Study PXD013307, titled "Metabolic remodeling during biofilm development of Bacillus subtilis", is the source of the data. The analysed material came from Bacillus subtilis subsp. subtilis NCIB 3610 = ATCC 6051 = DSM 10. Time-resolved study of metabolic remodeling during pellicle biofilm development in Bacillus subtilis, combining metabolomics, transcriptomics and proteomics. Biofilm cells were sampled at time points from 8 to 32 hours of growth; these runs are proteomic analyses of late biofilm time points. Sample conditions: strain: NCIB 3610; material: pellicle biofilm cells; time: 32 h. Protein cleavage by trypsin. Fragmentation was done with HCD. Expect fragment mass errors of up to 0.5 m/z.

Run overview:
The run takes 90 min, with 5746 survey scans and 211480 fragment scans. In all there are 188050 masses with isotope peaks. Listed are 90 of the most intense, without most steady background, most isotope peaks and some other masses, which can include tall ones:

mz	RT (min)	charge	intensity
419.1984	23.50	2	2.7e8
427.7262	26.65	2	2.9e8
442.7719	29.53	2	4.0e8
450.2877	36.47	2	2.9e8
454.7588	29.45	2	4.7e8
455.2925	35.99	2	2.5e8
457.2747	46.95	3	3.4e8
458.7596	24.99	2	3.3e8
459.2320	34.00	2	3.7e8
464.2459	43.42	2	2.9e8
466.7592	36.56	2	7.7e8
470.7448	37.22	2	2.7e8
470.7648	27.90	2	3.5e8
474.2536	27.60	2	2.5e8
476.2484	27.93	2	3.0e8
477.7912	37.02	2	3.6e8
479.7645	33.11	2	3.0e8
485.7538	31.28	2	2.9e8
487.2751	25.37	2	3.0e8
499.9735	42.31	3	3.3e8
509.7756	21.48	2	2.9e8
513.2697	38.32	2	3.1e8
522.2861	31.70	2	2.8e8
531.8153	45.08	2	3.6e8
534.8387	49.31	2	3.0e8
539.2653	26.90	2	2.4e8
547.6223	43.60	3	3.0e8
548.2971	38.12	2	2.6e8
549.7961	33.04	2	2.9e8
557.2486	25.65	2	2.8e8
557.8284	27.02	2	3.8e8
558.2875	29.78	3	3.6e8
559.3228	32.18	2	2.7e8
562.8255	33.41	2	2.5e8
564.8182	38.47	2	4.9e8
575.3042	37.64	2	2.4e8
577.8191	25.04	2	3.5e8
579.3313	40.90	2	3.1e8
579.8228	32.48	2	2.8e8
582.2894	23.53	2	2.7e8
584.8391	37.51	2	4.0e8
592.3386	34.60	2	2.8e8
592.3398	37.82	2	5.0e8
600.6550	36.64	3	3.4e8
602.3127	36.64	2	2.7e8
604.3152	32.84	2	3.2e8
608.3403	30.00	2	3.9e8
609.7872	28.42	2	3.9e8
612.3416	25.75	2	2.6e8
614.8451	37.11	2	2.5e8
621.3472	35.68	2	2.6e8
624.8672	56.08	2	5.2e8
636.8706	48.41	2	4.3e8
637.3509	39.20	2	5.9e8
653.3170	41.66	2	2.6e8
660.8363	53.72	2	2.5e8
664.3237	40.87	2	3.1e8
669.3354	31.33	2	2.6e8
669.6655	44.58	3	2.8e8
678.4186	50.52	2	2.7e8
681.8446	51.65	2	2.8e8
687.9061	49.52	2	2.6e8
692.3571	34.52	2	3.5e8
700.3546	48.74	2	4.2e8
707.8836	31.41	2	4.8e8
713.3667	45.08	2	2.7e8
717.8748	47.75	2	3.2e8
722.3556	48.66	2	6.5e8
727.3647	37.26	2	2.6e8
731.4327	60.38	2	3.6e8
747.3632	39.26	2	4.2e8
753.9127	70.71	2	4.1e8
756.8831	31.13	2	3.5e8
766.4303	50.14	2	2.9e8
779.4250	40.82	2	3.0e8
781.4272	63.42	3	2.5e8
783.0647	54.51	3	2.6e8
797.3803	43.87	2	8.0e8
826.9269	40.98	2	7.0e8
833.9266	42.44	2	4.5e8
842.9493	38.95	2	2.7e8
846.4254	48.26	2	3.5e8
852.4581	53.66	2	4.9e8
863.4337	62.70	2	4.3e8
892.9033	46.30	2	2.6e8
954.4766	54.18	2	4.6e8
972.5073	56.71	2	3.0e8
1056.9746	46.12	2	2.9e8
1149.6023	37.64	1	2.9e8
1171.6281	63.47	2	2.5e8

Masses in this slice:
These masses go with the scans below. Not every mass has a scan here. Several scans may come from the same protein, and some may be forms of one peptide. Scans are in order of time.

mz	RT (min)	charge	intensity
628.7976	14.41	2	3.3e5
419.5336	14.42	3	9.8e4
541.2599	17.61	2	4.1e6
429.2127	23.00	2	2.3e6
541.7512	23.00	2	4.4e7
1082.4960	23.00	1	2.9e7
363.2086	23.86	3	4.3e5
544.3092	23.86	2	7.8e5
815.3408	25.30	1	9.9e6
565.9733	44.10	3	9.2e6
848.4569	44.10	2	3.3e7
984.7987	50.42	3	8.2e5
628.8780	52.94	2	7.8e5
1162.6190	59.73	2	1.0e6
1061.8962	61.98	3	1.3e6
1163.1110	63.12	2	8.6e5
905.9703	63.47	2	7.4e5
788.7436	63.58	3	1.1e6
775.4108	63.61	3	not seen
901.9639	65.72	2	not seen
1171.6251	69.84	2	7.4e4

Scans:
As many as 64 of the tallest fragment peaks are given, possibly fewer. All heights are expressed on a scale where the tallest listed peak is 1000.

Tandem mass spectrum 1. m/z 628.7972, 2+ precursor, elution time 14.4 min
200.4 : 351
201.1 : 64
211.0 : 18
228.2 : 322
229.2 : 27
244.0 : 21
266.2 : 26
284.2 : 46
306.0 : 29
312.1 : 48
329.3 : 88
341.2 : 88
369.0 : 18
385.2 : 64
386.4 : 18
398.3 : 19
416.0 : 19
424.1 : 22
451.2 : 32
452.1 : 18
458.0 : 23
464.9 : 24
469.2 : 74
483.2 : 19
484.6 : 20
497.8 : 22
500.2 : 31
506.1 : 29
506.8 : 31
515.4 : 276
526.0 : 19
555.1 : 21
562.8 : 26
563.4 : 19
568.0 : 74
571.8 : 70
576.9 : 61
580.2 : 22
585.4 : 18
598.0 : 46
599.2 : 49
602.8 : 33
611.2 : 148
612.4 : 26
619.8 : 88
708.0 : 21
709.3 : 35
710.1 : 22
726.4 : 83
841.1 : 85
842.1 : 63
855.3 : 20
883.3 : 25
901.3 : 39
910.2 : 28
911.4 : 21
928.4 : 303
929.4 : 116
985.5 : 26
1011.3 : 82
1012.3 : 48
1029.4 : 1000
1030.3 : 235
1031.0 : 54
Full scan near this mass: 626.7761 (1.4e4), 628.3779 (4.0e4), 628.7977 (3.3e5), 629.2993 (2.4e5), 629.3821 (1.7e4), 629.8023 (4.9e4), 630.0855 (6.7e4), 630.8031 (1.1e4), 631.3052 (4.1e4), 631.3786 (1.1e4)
What it could be:
* NITSDQEQGHK [99%]
Source protein: Undecaprenyl-diphosphatase (uppP, P94507)
Fragment matches: 1029.4 [y9], 228.2 [b2], 928.4 [y8], 515.4 [y9 2+], 1030.3 [y9 M+1], 929.4 [y8 M+1], 329.3 [b3], 341.2 [y3], 619.8 [prec-H2O 2+], 726.4 [y6], 469.2 [y4], 571.8 [y10 2+], 312.1 [b3-NH3], 284.2 [y2], 709.3 [y6-NH3], 451.2 [y4-H2O], 266.2 [y2-H2O], 580.2 [y5-H2O]

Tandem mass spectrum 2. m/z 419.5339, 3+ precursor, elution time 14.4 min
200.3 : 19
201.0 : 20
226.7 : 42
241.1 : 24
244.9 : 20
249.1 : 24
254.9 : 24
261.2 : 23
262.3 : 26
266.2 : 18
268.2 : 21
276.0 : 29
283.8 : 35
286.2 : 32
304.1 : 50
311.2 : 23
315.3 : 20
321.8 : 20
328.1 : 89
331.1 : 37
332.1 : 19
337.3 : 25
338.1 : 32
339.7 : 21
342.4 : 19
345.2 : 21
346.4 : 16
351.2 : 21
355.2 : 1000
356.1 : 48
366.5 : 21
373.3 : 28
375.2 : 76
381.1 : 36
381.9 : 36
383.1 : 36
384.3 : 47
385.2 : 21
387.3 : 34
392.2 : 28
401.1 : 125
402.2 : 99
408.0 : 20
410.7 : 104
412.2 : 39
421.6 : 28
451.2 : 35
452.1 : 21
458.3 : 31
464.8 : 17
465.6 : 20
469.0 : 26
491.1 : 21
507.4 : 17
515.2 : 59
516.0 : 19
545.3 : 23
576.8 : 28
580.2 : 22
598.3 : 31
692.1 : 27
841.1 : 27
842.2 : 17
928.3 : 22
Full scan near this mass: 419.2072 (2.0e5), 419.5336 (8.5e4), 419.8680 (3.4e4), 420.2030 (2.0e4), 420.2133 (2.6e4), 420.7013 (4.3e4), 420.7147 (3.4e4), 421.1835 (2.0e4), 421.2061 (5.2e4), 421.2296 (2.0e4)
What it could be:
* NITSDQEQGHK [95%]
Source protein: Undecaprenyl-diphosphatase (uppP, P94507)
Fragment matches: 355.2 [y6-NH3 2+ or y6-H2O 2+], 515.2 [y9 2+], 598.3 [y5], 311.2 [b3-H2O], 928.3 [y8]

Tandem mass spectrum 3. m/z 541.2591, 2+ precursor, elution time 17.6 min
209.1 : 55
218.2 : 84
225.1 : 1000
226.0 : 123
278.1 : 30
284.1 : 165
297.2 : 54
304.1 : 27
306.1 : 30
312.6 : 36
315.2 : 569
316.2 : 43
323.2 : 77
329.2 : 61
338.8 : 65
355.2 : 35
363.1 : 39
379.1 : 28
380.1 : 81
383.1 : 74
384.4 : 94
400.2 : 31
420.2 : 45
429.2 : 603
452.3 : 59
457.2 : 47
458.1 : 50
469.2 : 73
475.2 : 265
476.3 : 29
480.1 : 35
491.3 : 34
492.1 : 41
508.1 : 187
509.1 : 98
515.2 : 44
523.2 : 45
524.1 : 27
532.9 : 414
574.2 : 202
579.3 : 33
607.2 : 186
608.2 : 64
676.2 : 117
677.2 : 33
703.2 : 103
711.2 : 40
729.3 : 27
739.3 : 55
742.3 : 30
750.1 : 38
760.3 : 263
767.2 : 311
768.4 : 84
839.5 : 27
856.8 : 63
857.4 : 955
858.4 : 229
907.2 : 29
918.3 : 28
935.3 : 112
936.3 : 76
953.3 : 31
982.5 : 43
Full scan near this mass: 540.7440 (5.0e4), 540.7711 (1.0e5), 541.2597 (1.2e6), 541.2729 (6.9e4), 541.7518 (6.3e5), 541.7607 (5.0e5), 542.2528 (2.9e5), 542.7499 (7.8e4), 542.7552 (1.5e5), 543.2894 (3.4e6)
What it could be: none found

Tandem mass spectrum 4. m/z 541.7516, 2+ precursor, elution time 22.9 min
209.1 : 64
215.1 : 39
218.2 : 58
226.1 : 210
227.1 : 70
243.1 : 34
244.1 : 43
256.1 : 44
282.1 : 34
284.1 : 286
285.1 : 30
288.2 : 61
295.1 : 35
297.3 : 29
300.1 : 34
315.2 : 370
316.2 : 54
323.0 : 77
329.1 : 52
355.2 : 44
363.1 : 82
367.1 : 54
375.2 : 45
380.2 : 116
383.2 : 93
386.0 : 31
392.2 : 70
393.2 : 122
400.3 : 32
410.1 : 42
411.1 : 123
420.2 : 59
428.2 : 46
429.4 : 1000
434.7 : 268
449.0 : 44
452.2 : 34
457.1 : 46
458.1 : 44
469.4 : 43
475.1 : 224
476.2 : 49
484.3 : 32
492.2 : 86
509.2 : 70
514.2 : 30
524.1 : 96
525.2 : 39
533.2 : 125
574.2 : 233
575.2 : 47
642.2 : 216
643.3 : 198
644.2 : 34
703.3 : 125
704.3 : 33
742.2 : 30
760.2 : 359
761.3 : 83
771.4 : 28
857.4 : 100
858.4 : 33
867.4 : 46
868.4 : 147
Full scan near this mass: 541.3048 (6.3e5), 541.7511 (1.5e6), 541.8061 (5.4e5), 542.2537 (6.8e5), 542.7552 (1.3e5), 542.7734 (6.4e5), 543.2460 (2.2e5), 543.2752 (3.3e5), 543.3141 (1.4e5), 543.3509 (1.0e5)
What it could be:
* (-17.03)-QNPGEVC(+57.02)PAK [99%]
Source protein: Alkyl hydroperoxide reductase C (ahpC, P80239)
Fragment matches: 429.4 [y8 2+], 315.2 [y3], 760.2 [y7], 574.2 [y5], 475.1 [y4], 226.1 [b2], 703.3 [y6], 380.2 [b4], 857.4 [y8], 492.2 [b5-NH3], 761.3 [y7 M+1], 363.1 [b4-NH3], 323.0 [b3], 509.2 [b5], 209.1 [b2-NH3], 218.2 [y2], 476.2 [y4 M+1], 575.2 [y5 M+1], 457.1 [y4-H2O], 295.1 [a3], 858.4 [y8 M+1], 704.3 [y6 M+1]

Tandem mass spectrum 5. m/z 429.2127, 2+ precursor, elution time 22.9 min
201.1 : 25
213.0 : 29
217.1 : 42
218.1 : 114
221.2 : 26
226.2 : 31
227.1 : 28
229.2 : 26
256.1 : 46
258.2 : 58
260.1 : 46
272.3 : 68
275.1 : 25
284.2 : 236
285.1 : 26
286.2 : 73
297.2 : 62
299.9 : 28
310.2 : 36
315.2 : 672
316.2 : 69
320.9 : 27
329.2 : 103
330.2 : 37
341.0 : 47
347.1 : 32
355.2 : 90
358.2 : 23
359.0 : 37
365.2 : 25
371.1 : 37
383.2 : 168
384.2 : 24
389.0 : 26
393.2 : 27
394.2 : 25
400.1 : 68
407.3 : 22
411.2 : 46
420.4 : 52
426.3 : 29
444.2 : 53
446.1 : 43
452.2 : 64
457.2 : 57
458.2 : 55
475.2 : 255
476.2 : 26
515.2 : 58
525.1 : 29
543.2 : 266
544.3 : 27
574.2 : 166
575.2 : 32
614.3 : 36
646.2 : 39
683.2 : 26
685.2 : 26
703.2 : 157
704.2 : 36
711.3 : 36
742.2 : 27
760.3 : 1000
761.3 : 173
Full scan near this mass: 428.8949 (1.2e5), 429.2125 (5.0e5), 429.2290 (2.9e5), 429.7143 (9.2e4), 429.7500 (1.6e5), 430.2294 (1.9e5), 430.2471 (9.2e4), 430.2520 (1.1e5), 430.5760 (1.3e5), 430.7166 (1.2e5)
Compared with scan 4, this peptide measures about 225.08 Da lighter. The two peak together, so the shorter may have broken off the longer in the ion source. Shared peaks include that scan's y2, y3, y4, y5, y6 and y7. Moved by the same mass: that scan's b5 to 284.2 (b3 here).
What it could be:
* PGEVC(+57.02)PAK [99%]
Source protein: Alkyl hydroperoxide reductase C (ahpC, P80239)
Fragment matches: 760.3 [y7], 315.2 [y3], 543.2 [b5], 475.2 [y4], 284.2 [b3], 761.3 [y7 M+1], 383.2 [b4], 574.2 [y5], 703.2 [y6], 218.1 [y2], 355.2 [a4], 256.1 [a3], 711.3 [b7], 704.2 [y6 M+1], 575.2 [y5 M+1], 544.3 [b5 M+1], 476.2 [y4 M+1], 201.1 [y2-NH3], 365.2 [b4-H2O], 384.2 [b4 M+1]

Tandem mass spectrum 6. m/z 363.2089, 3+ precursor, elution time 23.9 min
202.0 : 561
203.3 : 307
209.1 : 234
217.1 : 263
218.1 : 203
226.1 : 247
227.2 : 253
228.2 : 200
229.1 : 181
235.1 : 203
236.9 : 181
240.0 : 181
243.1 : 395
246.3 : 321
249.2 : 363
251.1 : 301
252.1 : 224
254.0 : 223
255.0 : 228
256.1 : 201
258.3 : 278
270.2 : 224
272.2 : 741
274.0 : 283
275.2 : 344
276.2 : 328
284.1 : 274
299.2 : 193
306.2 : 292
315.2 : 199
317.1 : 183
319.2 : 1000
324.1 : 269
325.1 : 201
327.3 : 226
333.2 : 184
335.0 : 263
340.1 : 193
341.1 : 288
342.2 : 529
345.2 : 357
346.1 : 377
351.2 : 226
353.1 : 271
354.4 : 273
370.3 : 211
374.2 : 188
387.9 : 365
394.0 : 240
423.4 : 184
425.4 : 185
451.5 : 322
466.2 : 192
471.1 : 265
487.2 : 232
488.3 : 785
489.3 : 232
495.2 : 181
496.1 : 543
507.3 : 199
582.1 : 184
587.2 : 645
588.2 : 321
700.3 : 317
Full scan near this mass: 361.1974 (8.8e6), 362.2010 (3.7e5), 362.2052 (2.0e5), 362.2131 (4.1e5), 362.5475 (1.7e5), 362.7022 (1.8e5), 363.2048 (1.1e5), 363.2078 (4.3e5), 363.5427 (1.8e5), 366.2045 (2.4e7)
What it could be:
* DASNLVNKVK [99%]
Source protein: Alkyl hydroperoxide reductase C (ahpC, P80239)
Fragment matches: 488.3 [y4], 272.2 [y7 3+], 587.2 [y5], 387.9 [b4], 451.5 [y8 2+], 246.3 [y2], 588.2 [y5 M+1], 700.3 [y6], 251.1 [b5 2+], 274.0 [b3], 471.1 [b9 2+ or y4-NH3], 489.3 [y4 M+1], 374.2 [y3]

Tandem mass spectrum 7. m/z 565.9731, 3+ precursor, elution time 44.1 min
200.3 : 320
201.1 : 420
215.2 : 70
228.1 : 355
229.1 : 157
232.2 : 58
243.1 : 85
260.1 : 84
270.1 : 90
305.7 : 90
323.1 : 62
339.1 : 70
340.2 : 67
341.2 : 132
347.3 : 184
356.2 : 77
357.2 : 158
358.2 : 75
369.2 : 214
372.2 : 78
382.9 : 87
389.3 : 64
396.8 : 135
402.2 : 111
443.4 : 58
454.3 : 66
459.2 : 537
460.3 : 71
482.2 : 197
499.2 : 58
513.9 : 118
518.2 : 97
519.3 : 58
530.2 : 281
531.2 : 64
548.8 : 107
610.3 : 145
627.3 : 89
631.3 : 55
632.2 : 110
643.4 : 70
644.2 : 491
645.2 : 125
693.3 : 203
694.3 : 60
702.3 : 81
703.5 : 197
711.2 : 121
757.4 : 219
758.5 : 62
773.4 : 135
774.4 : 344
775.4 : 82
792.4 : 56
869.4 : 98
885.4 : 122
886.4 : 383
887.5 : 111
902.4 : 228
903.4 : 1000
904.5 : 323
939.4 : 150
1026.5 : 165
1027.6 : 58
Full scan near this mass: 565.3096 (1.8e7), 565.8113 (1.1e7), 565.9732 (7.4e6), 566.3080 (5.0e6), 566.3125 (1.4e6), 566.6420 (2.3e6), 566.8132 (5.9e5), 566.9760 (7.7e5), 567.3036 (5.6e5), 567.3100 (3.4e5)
What it could be:
* PDGVIQTVEINAGGIGR [99%]
Source protein: Alkyl hydroperoxide reductase C (ahpC, P80239)
Fragment matches: 459.2 [y5], 644.2 [y7], 886.4 [y9], 530.2 [y6], 757.4 [y8], 369.2 [b4], 693.3 [b7-H2O], 482.2 [b5], 939.4 [b9], 610.3 [b6], 396.8 [b8-H2O 2+], 645.2 [y7 M+1], 711.2 [b7], 402.2 [y4], 887.5 [y9 M+1], 305.7 [b6 2+], 270.1 [b3], 627.3 [y7-NH3], 460.3 [y5 M+1], 454.3 [a5], 531.2 [y6 M+1], 758.5 [y8 M+1], 792.4 [b8-H2O]

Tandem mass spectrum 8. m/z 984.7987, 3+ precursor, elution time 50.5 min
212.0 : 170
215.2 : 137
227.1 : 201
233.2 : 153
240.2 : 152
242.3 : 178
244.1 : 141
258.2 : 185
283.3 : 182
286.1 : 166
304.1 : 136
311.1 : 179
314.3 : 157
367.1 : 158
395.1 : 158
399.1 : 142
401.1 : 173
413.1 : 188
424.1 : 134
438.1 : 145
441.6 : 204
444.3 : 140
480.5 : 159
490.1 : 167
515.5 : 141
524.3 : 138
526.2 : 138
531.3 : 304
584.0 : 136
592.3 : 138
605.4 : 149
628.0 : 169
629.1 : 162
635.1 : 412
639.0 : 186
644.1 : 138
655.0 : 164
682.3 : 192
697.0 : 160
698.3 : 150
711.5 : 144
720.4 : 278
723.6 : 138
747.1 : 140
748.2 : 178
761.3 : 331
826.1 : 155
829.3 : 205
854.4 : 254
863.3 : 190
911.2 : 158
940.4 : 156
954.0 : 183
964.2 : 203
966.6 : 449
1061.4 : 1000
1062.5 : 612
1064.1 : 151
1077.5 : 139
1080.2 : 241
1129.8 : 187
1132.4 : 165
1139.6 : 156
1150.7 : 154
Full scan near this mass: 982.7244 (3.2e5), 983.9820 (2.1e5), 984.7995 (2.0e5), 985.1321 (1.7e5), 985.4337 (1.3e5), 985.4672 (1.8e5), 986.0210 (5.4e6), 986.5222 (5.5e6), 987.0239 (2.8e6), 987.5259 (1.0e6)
What it could be: unknown

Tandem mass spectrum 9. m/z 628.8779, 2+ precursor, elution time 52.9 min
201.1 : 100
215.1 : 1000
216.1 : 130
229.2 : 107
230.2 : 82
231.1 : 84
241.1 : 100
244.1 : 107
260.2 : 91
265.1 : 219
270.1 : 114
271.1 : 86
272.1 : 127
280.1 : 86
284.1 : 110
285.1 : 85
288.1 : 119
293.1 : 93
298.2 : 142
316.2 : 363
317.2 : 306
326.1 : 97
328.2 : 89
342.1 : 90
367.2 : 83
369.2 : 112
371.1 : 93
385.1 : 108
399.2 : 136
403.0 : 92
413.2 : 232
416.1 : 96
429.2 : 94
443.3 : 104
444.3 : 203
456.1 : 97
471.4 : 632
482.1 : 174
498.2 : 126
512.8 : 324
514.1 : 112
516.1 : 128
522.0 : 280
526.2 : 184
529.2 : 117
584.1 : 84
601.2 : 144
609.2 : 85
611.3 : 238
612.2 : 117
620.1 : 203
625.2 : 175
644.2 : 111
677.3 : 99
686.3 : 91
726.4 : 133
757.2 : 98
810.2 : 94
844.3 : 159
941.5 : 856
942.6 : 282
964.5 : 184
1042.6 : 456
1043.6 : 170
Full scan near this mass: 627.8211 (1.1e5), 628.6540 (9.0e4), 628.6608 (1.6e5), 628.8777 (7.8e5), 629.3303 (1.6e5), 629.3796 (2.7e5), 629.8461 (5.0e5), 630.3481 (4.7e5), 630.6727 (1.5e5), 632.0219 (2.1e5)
What it could be:
* TLTPSLDLVGKI [99%]
Source protein: Alkyl hydroperoxide reductase C (ahpC, P80239)
Fragment matches: 215.1 [b2], 941.5 [y9], 471.4 [y9 2+], 1042.6 [y10], 316.2 [b3], 512.8 [y10-H2O 2+], 317.2 [y3], 942.6 [y9 M+1], 522.0 [y10 2+], 413.2 [b4], 620.1 [prec-H2O 2+], 1043.6 [y10 M+1], 298.2 [b3-H2O], 399.2 [y4-NH3], 288.1 [a3], 416.1 [y4], 260.2 [y2]

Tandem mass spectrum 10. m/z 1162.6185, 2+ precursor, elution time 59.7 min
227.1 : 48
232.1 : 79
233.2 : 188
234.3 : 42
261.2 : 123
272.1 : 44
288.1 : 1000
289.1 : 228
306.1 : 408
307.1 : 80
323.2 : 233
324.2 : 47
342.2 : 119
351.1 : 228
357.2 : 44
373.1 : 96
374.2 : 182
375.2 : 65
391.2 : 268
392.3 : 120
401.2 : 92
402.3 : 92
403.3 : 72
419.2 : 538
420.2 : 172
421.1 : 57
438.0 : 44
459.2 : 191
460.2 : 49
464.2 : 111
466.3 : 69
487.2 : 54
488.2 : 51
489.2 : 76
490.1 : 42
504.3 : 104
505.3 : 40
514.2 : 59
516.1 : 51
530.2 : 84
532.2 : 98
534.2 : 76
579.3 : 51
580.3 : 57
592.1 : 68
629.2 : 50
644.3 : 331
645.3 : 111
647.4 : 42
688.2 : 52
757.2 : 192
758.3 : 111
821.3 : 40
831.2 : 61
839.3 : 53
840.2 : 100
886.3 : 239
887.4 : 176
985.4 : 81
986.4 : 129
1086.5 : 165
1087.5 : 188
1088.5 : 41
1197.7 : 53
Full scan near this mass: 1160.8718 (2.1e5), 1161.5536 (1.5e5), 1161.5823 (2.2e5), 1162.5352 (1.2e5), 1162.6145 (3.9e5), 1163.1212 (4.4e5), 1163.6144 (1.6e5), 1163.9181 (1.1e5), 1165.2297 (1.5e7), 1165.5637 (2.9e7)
What it could be: none found

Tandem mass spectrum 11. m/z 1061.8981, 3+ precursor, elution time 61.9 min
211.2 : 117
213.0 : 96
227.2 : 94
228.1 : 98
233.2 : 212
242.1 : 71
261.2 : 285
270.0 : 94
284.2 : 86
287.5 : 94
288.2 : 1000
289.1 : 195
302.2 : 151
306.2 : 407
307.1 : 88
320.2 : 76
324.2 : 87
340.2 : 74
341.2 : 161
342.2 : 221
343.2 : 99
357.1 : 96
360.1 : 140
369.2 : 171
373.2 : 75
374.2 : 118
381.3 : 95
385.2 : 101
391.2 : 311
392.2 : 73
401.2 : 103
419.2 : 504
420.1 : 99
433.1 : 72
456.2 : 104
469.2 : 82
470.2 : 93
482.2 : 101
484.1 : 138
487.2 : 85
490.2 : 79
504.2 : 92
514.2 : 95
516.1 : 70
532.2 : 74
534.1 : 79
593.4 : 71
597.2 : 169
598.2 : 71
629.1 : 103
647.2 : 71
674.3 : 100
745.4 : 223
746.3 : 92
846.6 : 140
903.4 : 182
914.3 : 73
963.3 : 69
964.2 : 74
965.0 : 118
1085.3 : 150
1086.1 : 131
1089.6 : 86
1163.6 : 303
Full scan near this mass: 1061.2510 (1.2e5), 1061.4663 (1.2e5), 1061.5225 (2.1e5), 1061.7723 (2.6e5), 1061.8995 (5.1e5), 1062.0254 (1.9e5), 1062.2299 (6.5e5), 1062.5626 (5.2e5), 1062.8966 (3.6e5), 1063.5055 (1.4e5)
What it could be:
* GTFIIDPDGVIQTVEINAGGIGRDASNLVNK [90%]
Source protein: Alkyl hydroperoxide reductase C (ahpC, P80239)
Fragment matches: 288.2 [b3-H2O], 419.2 [b4], 306.2 [b3], 391.2 [a4], 1163.6 [y23 2+], 261.2 [y2], 745.4 [y7], 342.2 [y3-H2O], 1085.3 [y21 2+], 846.6 [y25 3+], 360.1 [y3], 965.0 [y19 2+], 456.2 [y4-NH3], 401.2 [b4-H2O], 674.3 [y6], 420.1 [b4 M+1], 514.2 [b5-H2O], 746.3 [y7 M+1], 373.2 [y7 2+], 532.2 [b5], 914.3 [y18 2+], 647.2 [b6]

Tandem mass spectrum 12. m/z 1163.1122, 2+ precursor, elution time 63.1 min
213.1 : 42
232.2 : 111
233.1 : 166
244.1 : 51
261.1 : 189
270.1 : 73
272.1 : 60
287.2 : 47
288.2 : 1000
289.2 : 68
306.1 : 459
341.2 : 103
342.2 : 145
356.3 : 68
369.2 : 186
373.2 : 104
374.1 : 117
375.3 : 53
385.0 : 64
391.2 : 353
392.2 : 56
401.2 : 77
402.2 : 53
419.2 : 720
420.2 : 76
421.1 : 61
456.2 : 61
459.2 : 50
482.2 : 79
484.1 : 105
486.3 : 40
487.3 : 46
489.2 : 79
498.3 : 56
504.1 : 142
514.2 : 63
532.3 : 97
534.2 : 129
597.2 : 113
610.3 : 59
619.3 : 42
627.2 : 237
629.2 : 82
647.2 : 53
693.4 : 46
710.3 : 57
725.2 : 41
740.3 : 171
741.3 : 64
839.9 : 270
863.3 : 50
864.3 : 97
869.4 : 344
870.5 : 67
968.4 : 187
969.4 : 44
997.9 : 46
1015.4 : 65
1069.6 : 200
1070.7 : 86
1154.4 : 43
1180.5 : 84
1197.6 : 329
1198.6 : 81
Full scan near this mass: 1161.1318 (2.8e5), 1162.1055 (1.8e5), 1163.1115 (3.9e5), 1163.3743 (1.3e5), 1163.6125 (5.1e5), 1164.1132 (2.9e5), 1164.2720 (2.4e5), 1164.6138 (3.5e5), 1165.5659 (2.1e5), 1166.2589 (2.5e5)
Against scan 11, the neutral mass is about 858.46 Da lighter. Recurring here: that scan's b3, b4 and b5.
What it could be:
* GTFIIDPDGVIQTVEIN(-17.03)AGGIGR [70%]
Source protein: Alkyl hydroperoxide reductase C (ahpC, P80239), if the peptide is right
Fragment matches: 288.2 [b3-H2O], 419.2 [b4], 306.1 [b3], 391.2 [a4], 869.4 [y9], 1197.6 [y12], 839.9 [y17 2+], 627.2 [y7], 1069.6 [y11], 968.4 [y10], 740.3 [y8], 232.2 [y2], 532.3 [b5], 1070.7 [y11 M+1], 1180.5 [y12-NH3], 629.2 [b6-H2O], 1198.6 [y12 M+1], 401.2 [b4-H2O], 420.2 [b4 M+1], 870.5 [y9 M+1], 1015.4 [b10], 741.3 [y8 M+1], 514.2 [b5-H2O], 610.3 [y7-NH3], 402.2 [y4], 459.2 [y5], 969.4 [y10 M+1], 619.3 [a6]

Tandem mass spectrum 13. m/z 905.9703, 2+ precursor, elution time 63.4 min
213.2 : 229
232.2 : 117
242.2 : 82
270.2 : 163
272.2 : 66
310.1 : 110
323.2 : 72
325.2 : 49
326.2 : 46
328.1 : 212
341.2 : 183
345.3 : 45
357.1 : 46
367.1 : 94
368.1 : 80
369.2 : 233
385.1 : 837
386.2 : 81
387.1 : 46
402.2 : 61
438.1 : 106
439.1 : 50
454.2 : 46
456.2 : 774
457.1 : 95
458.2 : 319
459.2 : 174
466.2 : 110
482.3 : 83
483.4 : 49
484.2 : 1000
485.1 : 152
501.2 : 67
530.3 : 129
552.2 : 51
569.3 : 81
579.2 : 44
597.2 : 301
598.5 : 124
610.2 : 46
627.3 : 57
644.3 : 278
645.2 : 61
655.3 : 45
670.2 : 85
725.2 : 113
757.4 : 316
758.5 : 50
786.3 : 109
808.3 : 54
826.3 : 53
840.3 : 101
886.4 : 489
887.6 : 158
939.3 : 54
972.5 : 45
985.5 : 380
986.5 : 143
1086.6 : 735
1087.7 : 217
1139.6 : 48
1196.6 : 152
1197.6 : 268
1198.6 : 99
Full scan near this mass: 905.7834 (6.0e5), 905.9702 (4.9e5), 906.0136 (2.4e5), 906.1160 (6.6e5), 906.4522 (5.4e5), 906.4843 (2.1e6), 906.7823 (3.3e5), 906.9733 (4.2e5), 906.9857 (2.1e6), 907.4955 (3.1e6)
Compared with scan 7, this peptide measures about 115.03 Da heavier. The peaks in common include scan 7's y4, y5, y6, y7, y8 and y9. Moved by the same mass: scan 7's b3 to 385.1 (b4 here), b4 to 484.2 (b5 here), b5 to 597.2 (b6 here), b6 to 725.2 (b7 here), b7 to 826.3 (b8 here).
What it could be:
* DPDGVIQTVEINAGGIGR [99%]
Source protein: Alkyl hydroperoxide reductase C (ahpC, P80239)
Fragment matches: 484.2 [b5], 385.1 [b4], 456.2 [a5], 1086.6 [y11], 886.4 [y9], 985.5 [y10], 757.4 [y8], 597.2 [b6], 644.3 [y7], 1197.6 [y12-NH3], 213.2 [b2], 1087.7 [y11 M+1], 328.1 [b3], 459.2 [y5], 887.6 [y9 M+1], 485.1 [b5 M+1], 1196.6 [y12-H2O], 986.5 [y10 M+1], 530.3 [y6], 232.2 [y2], 725.2 [b7], 310.1 [b3-H2O], 466.2 [b5-H2O], 1198.6 [y12-NH3 M+1], 367.1 [b4-H2O], 569.3 [a6], 386.2 [b4 M+1], 645.2 [y7 M+1], 402.2 [y4], 627.3 [y7-NH3], 808.3 [b8-H2O], 826.3 [b8], 758.5 [y8 M+1], 1139.6 [a11], 357.1 [a4], 345.3 [y3], 579.2 [b6-H2O]

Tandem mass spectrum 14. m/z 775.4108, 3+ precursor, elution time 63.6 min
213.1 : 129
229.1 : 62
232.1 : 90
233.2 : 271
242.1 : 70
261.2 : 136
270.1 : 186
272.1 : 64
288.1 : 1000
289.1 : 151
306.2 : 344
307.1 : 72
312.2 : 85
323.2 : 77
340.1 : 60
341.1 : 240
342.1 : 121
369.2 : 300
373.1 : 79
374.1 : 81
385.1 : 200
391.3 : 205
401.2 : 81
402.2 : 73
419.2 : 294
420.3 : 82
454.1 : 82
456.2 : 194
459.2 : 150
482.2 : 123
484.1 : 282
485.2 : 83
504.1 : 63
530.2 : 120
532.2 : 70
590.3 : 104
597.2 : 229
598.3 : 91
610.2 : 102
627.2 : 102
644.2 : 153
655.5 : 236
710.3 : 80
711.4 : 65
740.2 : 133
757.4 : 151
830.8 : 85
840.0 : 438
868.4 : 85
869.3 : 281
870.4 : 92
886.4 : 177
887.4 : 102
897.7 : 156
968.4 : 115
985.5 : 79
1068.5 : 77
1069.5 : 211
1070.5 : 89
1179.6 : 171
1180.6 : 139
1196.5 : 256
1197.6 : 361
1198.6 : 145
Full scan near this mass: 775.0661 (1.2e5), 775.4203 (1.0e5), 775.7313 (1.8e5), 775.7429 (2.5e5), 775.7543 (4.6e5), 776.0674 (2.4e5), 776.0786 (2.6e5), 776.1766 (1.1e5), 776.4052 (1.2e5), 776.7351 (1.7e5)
What it could be: no confident match

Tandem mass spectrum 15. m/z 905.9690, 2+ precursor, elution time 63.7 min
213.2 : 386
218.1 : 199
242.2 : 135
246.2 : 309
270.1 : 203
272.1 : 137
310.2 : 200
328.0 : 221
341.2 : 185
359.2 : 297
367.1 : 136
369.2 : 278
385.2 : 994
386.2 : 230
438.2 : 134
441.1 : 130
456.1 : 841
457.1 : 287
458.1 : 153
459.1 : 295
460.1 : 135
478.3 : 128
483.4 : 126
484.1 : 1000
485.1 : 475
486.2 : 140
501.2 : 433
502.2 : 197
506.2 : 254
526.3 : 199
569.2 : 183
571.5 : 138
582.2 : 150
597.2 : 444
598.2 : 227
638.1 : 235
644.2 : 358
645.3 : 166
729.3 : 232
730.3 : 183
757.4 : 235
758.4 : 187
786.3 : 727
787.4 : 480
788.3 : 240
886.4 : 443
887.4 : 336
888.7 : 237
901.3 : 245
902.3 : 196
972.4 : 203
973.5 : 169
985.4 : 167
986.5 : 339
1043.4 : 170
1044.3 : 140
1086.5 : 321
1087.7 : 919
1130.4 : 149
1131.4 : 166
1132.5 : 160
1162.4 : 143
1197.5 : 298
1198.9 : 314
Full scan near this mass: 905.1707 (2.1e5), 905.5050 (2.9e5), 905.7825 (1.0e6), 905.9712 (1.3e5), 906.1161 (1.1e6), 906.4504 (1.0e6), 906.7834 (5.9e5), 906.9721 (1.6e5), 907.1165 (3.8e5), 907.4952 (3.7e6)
The same precursor as scan 13 and at about the same time. The peaks in common include scan 13's b5, b6, y5, y7, y8, y9, y10 and y11.
What it could be:
* DPDGVIQTVEINAGGIGR [99%]
Source protein: Alkyl hydroperoxide reductase C (ahpC, P80239)
Fragment matches: 484.1 [b5], 385.2 [b4], 456.1 [a5], 597.2 [b6], 886.4 [y9], 213.2 [b2], 644.2 [y7], 1086.5 [y11], 1197.5 [y12-NH3], 459.1 [y5], 757.4 [y8], 386.2 [b4 M+1], 598.2 [b6 M+1], 328.0 [b3], 569.2 [a6], 985.4 [y10], 645.3 [y7 M+1], 367.1 [b4-H2O], 441.1 [y5-H2O]

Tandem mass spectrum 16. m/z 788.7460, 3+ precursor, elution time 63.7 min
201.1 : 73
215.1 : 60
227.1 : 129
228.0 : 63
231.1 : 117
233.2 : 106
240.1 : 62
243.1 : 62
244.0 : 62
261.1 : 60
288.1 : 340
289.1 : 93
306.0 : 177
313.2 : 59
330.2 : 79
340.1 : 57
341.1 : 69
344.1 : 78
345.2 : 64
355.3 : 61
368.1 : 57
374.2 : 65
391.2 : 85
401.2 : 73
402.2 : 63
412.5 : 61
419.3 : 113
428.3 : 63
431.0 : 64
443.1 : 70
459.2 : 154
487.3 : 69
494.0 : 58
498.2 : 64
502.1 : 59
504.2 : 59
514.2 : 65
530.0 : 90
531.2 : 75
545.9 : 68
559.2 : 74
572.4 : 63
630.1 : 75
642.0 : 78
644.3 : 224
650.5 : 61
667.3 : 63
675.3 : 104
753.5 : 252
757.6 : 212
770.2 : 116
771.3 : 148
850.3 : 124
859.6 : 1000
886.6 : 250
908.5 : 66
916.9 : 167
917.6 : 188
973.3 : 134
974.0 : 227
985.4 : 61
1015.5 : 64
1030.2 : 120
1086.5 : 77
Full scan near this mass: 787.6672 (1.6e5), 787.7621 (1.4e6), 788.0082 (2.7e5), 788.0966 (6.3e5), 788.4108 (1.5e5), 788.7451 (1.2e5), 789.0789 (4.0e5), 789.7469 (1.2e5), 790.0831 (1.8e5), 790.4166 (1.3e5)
What it could be: unknown

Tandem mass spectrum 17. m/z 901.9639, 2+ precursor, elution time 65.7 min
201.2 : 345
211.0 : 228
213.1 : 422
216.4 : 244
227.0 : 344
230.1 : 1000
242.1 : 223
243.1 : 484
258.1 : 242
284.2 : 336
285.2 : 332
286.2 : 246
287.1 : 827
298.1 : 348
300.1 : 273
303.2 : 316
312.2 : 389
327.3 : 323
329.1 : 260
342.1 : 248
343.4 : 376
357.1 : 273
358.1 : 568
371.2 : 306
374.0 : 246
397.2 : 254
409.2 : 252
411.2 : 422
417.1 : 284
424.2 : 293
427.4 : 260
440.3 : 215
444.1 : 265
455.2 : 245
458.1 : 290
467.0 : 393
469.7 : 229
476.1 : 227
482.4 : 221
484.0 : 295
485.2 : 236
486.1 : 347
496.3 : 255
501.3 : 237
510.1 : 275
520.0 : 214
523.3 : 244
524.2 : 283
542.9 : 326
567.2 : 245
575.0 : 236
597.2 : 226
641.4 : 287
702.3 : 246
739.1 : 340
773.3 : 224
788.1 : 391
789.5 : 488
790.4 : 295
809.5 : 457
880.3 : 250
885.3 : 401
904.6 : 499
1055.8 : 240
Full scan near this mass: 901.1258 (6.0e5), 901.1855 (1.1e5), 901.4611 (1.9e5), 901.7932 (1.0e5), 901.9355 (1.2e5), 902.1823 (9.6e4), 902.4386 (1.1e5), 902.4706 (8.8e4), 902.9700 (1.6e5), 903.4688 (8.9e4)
What it could be: none found

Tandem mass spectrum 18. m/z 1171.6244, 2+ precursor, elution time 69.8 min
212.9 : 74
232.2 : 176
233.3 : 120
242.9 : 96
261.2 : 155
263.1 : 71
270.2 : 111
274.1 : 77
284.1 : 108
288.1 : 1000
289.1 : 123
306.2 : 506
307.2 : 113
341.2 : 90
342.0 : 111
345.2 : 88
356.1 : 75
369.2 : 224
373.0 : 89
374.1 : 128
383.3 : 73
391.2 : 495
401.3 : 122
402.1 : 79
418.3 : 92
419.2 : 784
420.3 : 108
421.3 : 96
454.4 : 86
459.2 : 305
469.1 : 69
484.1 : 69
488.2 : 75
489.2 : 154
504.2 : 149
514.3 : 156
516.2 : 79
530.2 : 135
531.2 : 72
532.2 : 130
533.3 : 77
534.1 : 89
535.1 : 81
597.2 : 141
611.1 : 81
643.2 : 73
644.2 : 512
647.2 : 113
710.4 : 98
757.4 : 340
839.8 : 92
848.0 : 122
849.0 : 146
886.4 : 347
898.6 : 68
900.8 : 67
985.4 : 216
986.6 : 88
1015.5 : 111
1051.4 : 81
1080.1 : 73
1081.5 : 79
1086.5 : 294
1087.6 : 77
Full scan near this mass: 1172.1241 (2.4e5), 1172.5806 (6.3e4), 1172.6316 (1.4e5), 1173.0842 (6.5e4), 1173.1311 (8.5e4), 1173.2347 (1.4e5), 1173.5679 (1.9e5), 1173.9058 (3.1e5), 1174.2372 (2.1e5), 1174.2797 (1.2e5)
Relative to scan 13, the neutral mass is about 531.31 Da heavier. Recurring here: scan 13's y3, y5, y6, y7, y8, y9, y10 and y11. Shifted by that mass: that scan's b5 to 1015.5 (b10 here).
What it could be:
* GTFIIDPDGVIQTVEINAGGIGR [99%]
Source protein: Alkyl hydroperoxide reductase C (ahpC, P80239)
Fragment matches: 288.1 [b3-H2O], 419.2 [b4], 644.2 [y7], 306.2 [b3], 391.2 [a4], 886.4 [y9], 757.4 [y8], 459.2 [y5], 1086.5 [y11], 985.4 [y10], 232.2 [y2], 514.3 [b5-H2O], 504.2 [a5], 530.2 [y6], 532.2 [b5], 647.2 [b6], 1015.5 [b10], 420.3 [b4 M+1], 986.6 [y10 M+1], 345.2 [y3], 1087.6 [y11 M+1]

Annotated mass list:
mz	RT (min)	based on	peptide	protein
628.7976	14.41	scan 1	NITSDQEQGHK	uppP
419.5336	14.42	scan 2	NITSDQEQGHK	uppP
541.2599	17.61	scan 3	unlabelled	-
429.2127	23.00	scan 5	PGEVC(+57.02)PAK	ahpC
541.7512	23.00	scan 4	(-17.03)-QNPGEVC(+57.02)PAK	ahpC
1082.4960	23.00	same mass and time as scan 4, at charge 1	(-17.03)-QNPGEVC(+57.02)PAK	ahpC
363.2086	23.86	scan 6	DASNLVNKVK	ahpC
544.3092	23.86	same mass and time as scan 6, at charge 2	DASNLVNKVK	ahpC
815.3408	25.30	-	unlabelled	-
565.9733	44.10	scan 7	PDGVIQTVEINAGGIGR	ahpC
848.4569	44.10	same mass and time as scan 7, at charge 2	PDGVIQTVEINAGGIGR	ahpC
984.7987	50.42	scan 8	unlabelled	-
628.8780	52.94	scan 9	TLTPSLDLVGKI	ahpC
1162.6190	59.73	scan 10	unlabelled	-
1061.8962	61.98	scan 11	GTFIIDPDGVIQTVEINAGGIGRDASNLVNK	ahpC
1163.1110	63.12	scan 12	GTFIIDPDGVIQTVEIN(-17.03)AGGIGR (uncertain)	ahpC, if the peptide is right
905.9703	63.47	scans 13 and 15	DPDGVIQTVEINAGGIGR	ahpC
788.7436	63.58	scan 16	unlabelled	-
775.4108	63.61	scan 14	unlabelled	-
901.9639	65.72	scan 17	unlabelled	-
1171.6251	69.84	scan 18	GTFIIDPDGVIQTVEINAGGIGR	ahpC

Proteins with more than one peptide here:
- Scans 4, 5, 6, 7, 9, 11, 13, 15 and 18: 8 peptides of Alkyl hydroperoxide reductase C (ahpC, P80239). These scans cover residues 121-153, 160-169 and 176-187 of its 187 residues. Scan 12 may belong here too.